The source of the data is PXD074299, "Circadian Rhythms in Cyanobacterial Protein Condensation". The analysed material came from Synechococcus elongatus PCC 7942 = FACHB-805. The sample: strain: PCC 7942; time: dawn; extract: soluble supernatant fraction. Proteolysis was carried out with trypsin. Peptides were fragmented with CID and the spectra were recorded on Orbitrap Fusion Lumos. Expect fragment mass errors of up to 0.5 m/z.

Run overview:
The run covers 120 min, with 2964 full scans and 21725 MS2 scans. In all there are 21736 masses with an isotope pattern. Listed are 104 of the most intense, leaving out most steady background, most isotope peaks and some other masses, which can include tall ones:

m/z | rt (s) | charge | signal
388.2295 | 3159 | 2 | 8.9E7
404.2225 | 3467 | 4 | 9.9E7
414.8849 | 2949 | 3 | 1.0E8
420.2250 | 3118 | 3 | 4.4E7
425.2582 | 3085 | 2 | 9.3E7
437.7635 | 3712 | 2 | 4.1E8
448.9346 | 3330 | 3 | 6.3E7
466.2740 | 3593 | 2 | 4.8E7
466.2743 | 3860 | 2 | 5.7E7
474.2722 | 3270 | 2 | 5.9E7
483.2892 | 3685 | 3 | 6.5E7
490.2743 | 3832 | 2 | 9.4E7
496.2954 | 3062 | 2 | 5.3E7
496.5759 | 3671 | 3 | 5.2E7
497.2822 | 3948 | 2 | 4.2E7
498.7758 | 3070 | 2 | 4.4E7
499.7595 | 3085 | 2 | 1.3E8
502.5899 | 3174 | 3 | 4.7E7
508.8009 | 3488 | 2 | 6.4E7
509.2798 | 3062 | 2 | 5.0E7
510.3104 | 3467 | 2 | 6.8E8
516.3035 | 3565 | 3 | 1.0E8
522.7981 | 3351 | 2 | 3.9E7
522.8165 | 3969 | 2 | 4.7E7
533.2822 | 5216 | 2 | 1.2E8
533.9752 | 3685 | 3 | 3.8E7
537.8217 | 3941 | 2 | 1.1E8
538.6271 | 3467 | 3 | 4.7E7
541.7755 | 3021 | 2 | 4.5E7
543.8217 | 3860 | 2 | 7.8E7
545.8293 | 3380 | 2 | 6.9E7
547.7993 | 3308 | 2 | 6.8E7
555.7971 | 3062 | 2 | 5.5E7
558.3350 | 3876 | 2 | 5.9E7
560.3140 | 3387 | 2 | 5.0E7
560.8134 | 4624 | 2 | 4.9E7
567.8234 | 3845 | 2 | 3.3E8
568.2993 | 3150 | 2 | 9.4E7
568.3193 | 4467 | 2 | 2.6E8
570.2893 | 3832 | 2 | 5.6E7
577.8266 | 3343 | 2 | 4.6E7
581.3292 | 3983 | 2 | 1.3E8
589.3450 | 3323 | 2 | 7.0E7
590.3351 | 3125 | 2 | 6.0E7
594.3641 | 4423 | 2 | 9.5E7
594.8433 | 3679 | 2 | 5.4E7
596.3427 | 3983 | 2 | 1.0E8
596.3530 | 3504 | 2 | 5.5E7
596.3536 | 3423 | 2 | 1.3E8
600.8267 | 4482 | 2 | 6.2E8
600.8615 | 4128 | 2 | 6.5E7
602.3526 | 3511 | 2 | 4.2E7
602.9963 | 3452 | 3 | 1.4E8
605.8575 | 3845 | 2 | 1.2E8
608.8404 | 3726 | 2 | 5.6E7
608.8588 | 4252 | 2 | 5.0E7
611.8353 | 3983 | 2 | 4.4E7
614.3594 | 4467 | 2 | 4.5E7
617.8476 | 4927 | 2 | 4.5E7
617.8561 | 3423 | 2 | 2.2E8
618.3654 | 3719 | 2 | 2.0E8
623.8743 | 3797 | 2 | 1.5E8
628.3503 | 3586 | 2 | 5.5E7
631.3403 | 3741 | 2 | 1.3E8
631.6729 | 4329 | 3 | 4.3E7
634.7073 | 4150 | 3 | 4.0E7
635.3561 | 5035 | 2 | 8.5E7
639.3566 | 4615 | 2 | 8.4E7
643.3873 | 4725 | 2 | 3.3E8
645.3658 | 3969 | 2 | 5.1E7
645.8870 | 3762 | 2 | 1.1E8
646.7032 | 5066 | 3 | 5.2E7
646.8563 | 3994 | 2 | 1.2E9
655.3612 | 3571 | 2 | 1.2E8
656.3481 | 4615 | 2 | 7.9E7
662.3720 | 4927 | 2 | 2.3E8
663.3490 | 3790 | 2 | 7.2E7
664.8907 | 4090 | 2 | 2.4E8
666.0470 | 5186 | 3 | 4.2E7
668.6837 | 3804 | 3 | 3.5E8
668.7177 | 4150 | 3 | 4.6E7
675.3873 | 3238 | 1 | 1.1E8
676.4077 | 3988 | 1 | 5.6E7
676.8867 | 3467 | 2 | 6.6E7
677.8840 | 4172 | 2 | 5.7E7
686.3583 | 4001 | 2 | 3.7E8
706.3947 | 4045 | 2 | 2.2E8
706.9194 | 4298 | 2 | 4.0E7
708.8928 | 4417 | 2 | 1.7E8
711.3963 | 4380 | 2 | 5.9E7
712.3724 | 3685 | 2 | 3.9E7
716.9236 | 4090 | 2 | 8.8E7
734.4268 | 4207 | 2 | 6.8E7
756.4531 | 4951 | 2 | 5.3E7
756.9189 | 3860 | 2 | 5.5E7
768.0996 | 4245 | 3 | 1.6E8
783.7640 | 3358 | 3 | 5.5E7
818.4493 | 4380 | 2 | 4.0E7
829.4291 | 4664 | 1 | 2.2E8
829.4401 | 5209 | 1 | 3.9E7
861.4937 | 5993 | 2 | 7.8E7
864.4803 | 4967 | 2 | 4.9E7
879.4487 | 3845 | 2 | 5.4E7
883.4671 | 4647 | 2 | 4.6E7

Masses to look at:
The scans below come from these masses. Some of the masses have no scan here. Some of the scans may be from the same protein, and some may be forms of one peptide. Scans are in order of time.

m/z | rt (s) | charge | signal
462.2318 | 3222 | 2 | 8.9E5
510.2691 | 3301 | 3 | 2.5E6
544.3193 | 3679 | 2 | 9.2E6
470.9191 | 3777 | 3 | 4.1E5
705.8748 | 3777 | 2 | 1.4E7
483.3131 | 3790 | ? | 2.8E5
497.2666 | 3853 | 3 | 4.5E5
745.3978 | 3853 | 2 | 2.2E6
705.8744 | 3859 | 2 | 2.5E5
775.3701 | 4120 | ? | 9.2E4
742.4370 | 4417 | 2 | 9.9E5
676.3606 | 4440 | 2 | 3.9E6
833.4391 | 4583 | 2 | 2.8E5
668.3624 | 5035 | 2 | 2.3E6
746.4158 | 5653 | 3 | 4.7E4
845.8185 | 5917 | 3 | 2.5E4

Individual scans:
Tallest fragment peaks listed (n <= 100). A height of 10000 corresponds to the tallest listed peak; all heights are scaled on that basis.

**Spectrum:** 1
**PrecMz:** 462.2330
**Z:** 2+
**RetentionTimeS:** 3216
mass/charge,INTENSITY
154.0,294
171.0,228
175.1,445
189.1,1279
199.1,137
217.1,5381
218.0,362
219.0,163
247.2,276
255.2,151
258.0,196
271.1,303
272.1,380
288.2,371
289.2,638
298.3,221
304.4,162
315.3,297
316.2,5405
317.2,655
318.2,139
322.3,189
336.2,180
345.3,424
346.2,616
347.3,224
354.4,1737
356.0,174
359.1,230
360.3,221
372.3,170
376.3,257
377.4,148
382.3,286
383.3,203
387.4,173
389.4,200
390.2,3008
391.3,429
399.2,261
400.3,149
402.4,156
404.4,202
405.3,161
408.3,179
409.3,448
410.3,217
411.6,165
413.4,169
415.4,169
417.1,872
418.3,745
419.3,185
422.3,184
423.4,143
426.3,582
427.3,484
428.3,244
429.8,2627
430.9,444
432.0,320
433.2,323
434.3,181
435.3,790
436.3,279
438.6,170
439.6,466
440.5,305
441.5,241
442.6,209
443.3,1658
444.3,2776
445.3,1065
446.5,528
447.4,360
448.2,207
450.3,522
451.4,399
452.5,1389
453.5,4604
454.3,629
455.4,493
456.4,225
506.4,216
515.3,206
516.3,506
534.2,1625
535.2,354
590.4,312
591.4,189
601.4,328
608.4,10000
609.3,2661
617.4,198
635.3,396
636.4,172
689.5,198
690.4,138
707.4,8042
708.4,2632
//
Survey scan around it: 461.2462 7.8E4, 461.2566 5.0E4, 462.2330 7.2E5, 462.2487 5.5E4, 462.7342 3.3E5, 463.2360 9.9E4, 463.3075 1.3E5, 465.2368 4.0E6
Annotated peaks: 175.1 y1 | 189.1 a2 | 217.1 b2 | 288.2 a3 | 289.2 y2 | 298.3 b3-18 | 316.2 b3 | 354.4 y6^2 | 390.2 y3 | 391.3 y3 iso1 | 443.3 y4-18 | 444.3 y4-17 | 445.3 y4-17 iso1 | 453.5 p-18^2 | 516.3 b5-18 | 534.2 b5 | 535.2 b5 iso1 | 608.4 y5 | 609.3 y5 iso1 | 635.3 b6 | 636.4 b6 iso1 | 707.4 y6 | 708.4 y6 iso1
Sequence: SEVFATNR
Reliability: 99%
Close rivals: none

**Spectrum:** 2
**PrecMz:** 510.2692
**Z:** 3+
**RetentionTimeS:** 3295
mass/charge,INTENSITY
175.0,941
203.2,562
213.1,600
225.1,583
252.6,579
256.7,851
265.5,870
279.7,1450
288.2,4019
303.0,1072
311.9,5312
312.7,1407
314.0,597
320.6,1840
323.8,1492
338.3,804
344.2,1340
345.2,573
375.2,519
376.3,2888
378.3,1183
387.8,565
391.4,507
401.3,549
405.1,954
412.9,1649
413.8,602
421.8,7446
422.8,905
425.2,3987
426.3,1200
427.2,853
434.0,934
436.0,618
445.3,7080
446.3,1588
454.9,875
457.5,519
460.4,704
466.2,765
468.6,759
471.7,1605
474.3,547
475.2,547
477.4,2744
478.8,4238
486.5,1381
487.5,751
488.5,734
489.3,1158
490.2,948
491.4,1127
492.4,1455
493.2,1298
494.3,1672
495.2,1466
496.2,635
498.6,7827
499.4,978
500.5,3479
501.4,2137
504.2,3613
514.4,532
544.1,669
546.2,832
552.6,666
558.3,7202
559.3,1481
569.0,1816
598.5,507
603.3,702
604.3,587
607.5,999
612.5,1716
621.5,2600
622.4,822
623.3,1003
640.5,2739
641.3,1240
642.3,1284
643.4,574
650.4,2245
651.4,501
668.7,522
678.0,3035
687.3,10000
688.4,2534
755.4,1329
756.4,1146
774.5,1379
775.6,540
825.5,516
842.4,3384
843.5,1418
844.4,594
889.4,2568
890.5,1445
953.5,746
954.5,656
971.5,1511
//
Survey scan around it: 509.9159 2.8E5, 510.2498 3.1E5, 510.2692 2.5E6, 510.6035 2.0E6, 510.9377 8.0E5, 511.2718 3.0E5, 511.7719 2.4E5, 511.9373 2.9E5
Annotated peaks: 175.0 y1 | 213.1 y3^2 | 256.7 y4^2 | 288.2 y2 | 320.6 y5^2 | 344.2 b1 | 378.3 y6^2 | 387.8 b5^2 | 421.8 y7^2 | 425.2 y3 | 426.3 y3 iso1 | 445.3 b2 or b6^2 | 486.5 y8^2 | 500.5 b7-18^2 | 504.2 p-18^3 | 558.3 b3 | 559.3 b3 iso1 | 621.5 b9^2 | 623.3 y5-17 | 640.5 y5 | 641.3 y5 iso1 | 678.0 b10^2 | 687.3 b4 | 688.4 b4 iso1 | 755.4 y6 | 774.5 b5 | 775.6 b5 iso1 | 842.4 y7 | 843.5 y7 iso1 | 889.4 b6 | 890.5 b6 iso1 | 953.5 y8-18 | 971.5 y8
Sequence: (tmt)-NTLESDQSHLR
Reliability: 99%
Close rivals: none

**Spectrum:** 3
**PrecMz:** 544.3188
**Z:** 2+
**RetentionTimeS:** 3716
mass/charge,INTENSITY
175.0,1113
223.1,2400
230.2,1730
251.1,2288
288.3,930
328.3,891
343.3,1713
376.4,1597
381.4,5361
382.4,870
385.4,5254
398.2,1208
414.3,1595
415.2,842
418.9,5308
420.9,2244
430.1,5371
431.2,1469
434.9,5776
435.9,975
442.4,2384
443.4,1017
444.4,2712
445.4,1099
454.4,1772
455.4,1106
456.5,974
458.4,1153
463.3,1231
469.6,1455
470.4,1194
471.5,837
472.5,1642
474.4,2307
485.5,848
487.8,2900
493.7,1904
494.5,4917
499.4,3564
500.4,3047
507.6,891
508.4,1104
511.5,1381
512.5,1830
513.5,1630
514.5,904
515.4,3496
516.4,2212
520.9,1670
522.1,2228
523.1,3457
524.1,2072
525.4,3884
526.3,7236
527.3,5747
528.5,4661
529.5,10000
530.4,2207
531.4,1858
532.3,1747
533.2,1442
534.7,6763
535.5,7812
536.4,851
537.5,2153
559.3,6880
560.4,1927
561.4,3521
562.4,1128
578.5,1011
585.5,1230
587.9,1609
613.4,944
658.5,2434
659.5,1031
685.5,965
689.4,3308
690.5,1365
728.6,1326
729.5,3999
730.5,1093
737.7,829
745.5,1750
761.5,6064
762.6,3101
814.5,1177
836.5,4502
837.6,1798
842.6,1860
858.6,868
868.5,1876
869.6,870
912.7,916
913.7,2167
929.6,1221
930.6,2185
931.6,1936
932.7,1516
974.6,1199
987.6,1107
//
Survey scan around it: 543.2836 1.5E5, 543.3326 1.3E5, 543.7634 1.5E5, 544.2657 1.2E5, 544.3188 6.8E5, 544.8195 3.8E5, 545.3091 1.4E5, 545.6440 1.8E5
Annotated peaks: 175.0 y1 | 343.3 b1 | 414.3 b2 | 430.1 y4 | 431.2 y4 iso1 | 511.5 b3-18 | 529.5 b3 | 530.4 b3 iso1 | 535.5 p-18^2 | 559.3 y5 | 560.4 y5 iso1 | 658.5 b4 | 659.5 b4 iso1 | 729.5 b5 | 730.5 b5 iso1 | 745.5 y7 | 842.6 b6 | 913.7 b7
Sequence: (tmt)-LADEAIAR
Reliability: 99%
Close rivals: none

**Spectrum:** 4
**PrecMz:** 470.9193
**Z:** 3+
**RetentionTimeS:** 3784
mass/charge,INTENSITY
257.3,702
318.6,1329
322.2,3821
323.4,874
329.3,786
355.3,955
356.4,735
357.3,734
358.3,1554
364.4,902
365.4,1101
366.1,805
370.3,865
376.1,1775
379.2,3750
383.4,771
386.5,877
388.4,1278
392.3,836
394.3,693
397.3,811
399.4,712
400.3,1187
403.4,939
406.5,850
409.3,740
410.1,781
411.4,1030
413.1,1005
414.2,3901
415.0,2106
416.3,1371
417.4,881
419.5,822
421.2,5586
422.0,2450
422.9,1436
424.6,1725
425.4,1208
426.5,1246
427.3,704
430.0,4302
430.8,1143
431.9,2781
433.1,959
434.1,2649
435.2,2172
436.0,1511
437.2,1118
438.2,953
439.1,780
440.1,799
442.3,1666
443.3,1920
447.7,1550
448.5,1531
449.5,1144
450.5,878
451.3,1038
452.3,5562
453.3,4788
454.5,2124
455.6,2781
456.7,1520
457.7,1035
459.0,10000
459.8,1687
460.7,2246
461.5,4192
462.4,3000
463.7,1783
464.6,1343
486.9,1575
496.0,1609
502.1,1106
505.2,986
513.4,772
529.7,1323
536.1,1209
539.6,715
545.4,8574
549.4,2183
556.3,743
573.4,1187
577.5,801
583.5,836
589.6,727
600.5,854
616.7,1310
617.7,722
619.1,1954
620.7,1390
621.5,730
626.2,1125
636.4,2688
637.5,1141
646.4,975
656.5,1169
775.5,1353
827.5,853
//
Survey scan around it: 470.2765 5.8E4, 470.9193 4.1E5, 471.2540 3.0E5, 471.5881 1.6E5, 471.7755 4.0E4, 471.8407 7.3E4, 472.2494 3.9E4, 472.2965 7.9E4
Annotated peaks: 322.2 y2 | 379.2 b5-18^2 | 383.4 y6^2 | 388.4 b5^2 or a2 | 416.3 b2 | 421.2 y3 | 431.9 b6^2 | 496.0 b7^2 | 545.4 b3 or b8^2 | 549.4 y4 | 619.1 b9^2 | 636.4 y5 | 637.5 y5 iso1 | 646.4 b4 | 775.5 b5
Sequence: (tmt)-SVETESQVFR
Reliability: 99%
Close rivals: none

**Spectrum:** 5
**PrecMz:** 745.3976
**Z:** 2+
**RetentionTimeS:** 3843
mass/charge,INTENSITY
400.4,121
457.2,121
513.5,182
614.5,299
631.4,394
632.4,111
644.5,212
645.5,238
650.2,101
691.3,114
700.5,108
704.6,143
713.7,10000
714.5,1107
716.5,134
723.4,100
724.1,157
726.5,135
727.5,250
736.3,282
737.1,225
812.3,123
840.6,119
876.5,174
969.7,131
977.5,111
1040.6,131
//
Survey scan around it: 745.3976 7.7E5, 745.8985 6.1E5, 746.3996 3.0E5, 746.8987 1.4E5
Annotated peaks: 614.5 b4 | 969.7 b7
Sequence: (tmt)-GLITPEEAAGM(ox)R
Reliability: 90%
Close rivals: none

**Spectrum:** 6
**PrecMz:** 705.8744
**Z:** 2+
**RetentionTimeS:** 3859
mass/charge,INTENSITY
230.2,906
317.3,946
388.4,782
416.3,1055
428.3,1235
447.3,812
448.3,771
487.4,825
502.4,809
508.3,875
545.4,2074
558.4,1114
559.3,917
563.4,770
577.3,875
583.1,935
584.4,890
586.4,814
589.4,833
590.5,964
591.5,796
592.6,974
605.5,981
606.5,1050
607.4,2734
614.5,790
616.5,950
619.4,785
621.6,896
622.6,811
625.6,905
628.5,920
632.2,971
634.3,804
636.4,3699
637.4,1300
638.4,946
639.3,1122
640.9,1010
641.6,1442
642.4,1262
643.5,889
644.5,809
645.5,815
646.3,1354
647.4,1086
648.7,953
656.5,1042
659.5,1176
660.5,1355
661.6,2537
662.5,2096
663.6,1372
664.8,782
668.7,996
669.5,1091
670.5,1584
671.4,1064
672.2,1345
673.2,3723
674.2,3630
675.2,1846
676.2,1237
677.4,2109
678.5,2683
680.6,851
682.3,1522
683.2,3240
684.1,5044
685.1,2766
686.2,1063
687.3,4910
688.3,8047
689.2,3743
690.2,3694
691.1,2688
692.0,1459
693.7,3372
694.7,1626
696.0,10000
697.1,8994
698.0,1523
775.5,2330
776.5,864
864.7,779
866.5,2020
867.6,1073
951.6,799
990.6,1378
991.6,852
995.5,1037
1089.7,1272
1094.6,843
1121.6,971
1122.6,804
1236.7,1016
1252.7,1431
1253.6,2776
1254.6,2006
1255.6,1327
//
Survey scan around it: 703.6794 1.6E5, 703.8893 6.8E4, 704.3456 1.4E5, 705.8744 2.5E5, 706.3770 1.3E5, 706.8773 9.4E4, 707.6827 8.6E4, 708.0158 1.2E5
Same neutral mass as scan 4, in a different charge state. Recurring here: scan 4's b2, b4, b5 and y5.
Annotated peaks: 317.3 b1 | 388.4 a2 | 416.3 b2 | 545.4 b3 | 619.4 y5-17 | 636.4 y5 | 637.4 y5 iso1 | 646.3 b4 | 775.5 b5 | 776.5 b5 iso1 | 866.5 y7 | 867.6 y7 iso1 | 990.6 b7 | 991.6 b7 iso1 | 995.5 y8 | 1089.7 b8 | 1094.6 y9 | 1236.7 b9
Sequence: (tmt)-SVETESQVFR
Reliability: 90%
Close rivals: none

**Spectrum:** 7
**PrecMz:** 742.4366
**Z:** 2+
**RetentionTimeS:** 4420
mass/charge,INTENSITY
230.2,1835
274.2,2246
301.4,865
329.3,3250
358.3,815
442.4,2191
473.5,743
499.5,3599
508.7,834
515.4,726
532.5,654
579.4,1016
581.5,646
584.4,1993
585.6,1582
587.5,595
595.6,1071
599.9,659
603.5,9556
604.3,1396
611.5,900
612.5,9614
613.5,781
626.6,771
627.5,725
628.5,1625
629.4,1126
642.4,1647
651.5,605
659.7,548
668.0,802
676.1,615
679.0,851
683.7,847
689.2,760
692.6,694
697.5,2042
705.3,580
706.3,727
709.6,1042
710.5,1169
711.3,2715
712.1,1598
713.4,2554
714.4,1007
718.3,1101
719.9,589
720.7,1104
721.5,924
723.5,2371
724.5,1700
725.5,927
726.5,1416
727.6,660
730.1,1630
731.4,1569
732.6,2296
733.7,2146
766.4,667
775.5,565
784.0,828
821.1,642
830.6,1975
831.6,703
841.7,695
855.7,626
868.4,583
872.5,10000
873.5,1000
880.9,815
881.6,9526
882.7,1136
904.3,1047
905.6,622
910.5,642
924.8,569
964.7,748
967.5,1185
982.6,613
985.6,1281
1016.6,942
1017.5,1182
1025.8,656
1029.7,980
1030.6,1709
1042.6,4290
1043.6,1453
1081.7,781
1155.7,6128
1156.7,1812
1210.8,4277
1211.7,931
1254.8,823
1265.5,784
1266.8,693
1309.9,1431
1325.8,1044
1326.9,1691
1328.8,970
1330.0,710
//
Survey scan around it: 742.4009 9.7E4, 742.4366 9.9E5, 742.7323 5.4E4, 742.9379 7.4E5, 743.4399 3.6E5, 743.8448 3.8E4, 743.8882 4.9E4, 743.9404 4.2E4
Annotated peaks: 274.2 y2 | 301.4 a1 | 329.3 b1 | 442.4 b2 | 499.5 b3 | 584.4 a4 | 603.5 y5 | 604.3 y5 iso1 | 612.5 b4 | 613.5 b4 iso1 | 709.6 b5 | 718.3 y6 | 766.4 b6 | 775.5 y7 | 872.5 y8 | 873.5 y8 iso1 | 881.6 b7 | 882.7 b7 iso1 | 964.7 b8-18 | 982.6 b8 | 985.6 y9 | 1042.6 y10 | 1043.6 y10 iso1 | 1081.7 b9 | 1155.7 y11 | 1156.7 y11 iso1 | 1210.8 b10 | 1211.7 b10 iso1 | 1309.9 b11
Sequence: (tmt)-VIGLPGDTVEVR
Reliability: 99%
Close rivals: none

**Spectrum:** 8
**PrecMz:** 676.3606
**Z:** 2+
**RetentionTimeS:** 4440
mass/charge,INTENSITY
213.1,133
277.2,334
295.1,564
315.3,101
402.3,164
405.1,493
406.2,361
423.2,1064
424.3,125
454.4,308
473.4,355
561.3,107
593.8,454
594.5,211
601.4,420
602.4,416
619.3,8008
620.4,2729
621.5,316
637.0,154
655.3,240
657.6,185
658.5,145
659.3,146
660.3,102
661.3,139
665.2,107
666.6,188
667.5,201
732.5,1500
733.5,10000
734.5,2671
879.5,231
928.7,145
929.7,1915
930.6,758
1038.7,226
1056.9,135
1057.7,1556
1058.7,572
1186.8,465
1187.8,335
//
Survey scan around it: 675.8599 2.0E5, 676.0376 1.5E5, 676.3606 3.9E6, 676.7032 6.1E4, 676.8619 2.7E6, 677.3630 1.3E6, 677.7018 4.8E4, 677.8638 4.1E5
Annotated peaks: 277.2 y2-18 | 295.1 y2 | 402.3 b2 | 405.1 y3-18 | 423.2 y3 | 424.3 y3 iso1 | 473.4 b3 | 601.4 y5-18 | 619.3 y5 | 620.4 b4 | 621.5 b4 iso1 | 667.5 p-18^2 | 732.5 y6 | 733.5 b5 | 734.5 b5 iso1 | 879.5 y7 | 929.7 b7 | 930.6 b7 iso1 | 1057.7 b8 | 1058.7 b8 iso1 | 1186.8 b9 | 1187.8 b9 iso1
Sequence: (tmt)-TAAFLPVQEM(ox)
Reliability: 99%
Close rivals: none

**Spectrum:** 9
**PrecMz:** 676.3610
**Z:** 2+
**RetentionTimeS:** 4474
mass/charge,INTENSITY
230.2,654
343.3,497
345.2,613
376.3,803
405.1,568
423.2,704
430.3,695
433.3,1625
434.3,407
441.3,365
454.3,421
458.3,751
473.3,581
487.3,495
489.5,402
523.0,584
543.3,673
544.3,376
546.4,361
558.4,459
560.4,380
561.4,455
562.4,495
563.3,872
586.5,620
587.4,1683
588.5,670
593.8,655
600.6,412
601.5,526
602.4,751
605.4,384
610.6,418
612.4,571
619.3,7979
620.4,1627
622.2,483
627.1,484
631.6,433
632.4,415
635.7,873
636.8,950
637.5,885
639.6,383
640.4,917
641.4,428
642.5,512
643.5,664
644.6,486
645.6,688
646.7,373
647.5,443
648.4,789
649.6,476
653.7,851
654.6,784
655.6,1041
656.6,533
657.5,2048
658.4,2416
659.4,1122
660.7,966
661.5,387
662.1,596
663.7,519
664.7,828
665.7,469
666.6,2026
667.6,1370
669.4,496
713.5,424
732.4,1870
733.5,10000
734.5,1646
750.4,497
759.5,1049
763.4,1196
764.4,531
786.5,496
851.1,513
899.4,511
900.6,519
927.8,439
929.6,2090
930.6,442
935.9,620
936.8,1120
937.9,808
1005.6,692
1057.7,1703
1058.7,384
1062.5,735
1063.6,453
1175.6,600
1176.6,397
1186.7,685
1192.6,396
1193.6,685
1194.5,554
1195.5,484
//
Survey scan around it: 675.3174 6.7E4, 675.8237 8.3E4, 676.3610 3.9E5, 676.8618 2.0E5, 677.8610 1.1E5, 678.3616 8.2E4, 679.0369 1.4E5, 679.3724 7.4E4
Same precursor as scan 8. Shared peaks include scan 8's b3, b5, b7, b8, b9, y3, y5 and y6.
Annotated peaks: 423.2 y3 | 473.3 b3 | 602.4 b4-18 | 619.3 y5 | 732.4 y6 | 733.5 b5 | 734.5 b5 iso1 | 929.6 b7 | 930.6 b7 iso1 | 1057.7 b8 | 1058.7 b8 iso1 | 1186.7 b9
Sequence: (tmt)-TAAFLPVQEM(ox)
Reliability: 99%
Close rivals: none

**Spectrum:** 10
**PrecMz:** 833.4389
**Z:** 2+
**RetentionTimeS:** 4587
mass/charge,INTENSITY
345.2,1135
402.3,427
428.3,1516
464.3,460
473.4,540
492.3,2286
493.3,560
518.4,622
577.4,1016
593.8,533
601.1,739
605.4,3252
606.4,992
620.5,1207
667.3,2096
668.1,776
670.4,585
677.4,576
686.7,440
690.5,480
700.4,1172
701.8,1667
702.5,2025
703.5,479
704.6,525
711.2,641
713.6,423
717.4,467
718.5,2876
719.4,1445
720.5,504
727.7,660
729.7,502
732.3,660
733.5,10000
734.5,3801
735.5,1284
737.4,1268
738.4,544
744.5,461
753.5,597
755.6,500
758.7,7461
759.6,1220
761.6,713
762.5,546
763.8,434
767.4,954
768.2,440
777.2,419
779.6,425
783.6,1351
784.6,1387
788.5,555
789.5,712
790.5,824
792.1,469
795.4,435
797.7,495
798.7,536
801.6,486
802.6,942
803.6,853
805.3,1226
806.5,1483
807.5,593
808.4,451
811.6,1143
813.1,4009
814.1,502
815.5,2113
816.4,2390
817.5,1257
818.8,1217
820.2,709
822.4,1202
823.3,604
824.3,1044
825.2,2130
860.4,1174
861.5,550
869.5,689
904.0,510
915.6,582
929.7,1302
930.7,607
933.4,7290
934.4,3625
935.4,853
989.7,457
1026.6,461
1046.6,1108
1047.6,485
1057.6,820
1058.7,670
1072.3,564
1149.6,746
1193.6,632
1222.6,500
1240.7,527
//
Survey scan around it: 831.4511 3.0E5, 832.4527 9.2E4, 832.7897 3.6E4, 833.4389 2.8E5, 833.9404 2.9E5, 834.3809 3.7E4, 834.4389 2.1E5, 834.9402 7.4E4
Against scan 9, the neutral mass is about 314.16 Da heavier. Shared peaks include scan 9's b3, b5, b7 and b8. Shifted by that mass: that scan's y3 to 737.4 (y6 here), y5 to 933.4 (y8 here), y6 to 1046.6 (y9 here).
Annotated peaks: 402.3 b2 | 473.4 b3 | 620.5 b4 | 733.5 b5 | 734.5 b5 iso1 | 737.4 y6 | 738.4 y6 iso1 | 824.3 p-18^2 | 929.7 b7 | 930.7 b7 iso1 | 933.4 y8 | 934.4 y8 iso1 | 1046.6 y9 | 1047.6 y9 iso1 | 1057.6 b8 | 1058.7 b8 iso1 | 1193.6 y10
Sequence: (tmt)-TAAFLPVQEM(ox)SIN
Reliability: 99%
Close rivals: none

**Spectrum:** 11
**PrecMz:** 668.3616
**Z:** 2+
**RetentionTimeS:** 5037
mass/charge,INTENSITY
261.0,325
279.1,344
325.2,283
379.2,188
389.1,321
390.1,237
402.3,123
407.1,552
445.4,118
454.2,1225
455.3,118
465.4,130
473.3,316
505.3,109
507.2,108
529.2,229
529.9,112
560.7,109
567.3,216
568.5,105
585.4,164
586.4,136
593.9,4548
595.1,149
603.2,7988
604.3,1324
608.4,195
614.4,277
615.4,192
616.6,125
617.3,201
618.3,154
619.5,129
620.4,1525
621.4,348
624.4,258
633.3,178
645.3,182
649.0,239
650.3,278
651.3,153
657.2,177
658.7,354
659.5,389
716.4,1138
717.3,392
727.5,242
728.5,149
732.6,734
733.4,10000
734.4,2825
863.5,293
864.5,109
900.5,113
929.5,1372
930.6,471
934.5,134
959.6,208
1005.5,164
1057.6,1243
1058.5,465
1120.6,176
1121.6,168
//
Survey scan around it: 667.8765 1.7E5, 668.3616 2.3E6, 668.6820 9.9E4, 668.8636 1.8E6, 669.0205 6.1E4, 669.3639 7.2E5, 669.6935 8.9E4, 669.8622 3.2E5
Relative to scan 8, this peptide measures about 16.00 Da lighter. Recurring here: that scan's b3, b4, b5, b7 and b8. Shifted by that mass: that scan's y2 to 279.1, y3 to 407.1, y5 to 603.2, y6 to 716.4, y7 to 863.5.
Annotated peaks: 261.0 y2-18 | 279.1 y2 | 389.1 y3-18 | 407.1 y3 | 473.3 b3 | 603.2 y5 | 604.3 y5 iso1 | 620.4 b4 | 621.4 b4 iso1 | 659.5 p-18^2 | 716.4 y6 | 717.3 y6 iso1 | 733.4 b5 | 734.4 b5 iso1 | 863.5 y7 | 864.5 y7 iso1 | 929.5 b7 | 930.6 b7 iso1 | 1057.6 b8 | 1058.5 b8 iso1
Sequence: (tmt)-TAAFLPVQEM
Reliability: 99%
Close rivals: none

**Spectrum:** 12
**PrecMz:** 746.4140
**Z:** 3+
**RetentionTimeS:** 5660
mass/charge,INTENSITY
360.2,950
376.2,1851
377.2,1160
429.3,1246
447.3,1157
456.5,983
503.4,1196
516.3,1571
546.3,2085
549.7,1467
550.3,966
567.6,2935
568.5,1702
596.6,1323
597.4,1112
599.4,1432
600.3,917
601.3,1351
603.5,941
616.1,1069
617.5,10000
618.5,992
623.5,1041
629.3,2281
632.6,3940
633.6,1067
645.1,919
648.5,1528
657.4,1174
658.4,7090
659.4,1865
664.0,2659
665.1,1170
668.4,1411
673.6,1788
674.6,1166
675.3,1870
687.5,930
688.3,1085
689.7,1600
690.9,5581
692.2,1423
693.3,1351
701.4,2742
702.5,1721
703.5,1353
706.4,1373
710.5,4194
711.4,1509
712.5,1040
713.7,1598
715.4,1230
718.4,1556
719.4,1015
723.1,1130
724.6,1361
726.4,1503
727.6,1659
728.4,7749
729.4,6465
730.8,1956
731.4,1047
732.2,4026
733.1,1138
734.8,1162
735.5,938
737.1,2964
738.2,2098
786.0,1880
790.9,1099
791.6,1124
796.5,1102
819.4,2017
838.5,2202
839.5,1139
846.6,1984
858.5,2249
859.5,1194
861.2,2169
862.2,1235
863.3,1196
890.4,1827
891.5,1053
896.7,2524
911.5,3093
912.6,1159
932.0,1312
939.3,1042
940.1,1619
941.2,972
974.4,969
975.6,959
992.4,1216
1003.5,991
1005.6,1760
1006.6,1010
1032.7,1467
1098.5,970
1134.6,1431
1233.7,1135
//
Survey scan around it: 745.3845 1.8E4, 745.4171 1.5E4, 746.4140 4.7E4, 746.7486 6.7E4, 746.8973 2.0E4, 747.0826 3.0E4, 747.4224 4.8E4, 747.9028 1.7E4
Annotated peaks: 360.2 y3 | 546.3 y4 | 617.5 y5 | 618.5 y5 iso1 | 632.6 b10^2 | 664.0 y12^2 | 732.2 y6 | 733.1 y6 iso1 | 846.6 b14^2 | 861.2 y7 | 862.2 y7 iso1 | 911.5 b6 | 912.6 b6 iso1 | 974.4 y8 | 1003.5 b16^2
Sequence: (tmt)-LNVQNLPAIALEDAWQGR
Reliability: 90%
Close rivals: none

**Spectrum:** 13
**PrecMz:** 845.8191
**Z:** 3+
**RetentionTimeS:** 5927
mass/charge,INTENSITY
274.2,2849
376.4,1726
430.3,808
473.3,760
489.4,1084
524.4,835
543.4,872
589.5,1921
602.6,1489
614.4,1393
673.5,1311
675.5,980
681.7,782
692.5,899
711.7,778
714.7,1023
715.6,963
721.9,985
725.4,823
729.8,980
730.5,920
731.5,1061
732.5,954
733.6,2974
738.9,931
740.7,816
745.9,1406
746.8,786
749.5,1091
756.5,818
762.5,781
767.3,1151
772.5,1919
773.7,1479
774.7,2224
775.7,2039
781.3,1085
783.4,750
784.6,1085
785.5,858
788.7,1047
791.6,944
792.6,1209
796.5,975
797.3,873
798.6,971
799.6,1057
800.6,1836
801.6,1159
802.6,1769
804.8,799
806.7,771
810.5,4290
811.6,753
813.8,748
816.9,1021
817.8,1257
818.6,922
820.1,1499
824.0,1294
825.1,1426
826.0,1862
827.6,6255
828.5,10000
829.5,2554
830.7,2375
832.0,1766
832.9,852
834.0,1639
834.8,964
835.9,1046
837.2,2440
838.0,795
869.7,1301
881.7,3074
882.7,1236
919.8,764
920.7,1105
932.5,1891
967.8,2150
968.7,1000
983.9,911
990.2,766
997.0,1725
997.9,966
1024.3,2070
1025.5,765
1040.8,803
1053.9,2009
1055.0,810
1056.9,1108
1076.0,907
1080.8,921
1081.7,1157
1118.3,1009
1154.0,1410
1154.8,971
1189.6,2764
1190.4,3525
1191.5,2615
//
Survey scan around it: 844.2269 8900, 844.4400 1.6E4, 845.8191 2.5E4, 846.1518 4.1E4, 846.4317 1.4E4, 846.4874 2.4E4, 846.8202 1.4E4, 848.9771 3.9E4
Annotated peaks: none
Sequence: not identified

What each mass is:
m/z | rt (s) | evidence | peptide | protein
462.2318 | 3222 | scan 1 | SEVFATNR | rpsA
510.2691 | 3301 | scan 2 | (tmt)-NTLESDQSHLR | histidine kinase (Q31PH5)
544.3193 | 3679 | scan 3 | (tmt)-LADEAIAR | Aminopeptidase N (Q31P53)
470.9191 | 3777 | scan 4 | (tmt)-SVETESQVFR | Aminopeptidase N (Q31P53)
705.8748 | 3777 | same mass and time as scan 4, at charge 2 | (tmt)-SVETESQVFR | Aminopeptidase N (Q31P53)
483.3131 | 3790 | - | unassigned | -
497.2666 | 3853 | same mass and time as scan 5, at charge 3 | (tmt)-GLITPEEAAGM(ox)R | histidine kinase (Q31PH5)
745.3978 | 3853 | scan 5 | (tmt)-GLITPEEAAGM(ox)R | histidine kinase (Q31PH5)
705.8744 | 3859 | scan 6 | (tmt)-SVETESQVFR | Aminopeptidase N (Q31P53)
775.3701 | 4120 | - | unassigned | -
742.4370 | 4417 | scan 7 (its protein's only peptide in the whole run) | (tmt)-VIGLPGDTVEVR | Signal peptidase I (Q31R00) (rests on one peptide)
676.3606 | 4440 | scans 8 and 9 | (tmt)-TAAFLPVQEM(ox) | rpsA
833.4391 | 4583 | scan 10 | (tmt)-TAAFLPVQEM(ox)SIN | rpsA
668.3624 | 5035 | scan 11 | (tmt)-TAAFLPVQEM | rpsA
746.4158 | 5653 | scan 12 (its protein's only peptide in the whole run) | (tmt)-LNVQNLPAIALEDAWQGR | gluQ (rests on one peptide)
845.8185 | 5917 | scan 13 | unassigned | -

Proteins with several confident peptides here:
- Scans 1, 8, 9, 10 and 11: 3 peptides of Small ribosomal subunit protein bS1 (rpsA, P46228). These scans cover residues 55-67 and 124-131 of its 307 residues.
- Scans 2 and 5: 2 peptides of histidine kinase (Synpcc7942_1014, Q31PH5). These scans cover residues 317-327 and 561-572 of its 928 residues.
- Scans 3, 4 and 6: 2 peptides of Aminopeptidase N (Synpcc7942_1136, Q31P53). These scans cover residues 511-520 and 819-826 of its 865 residues.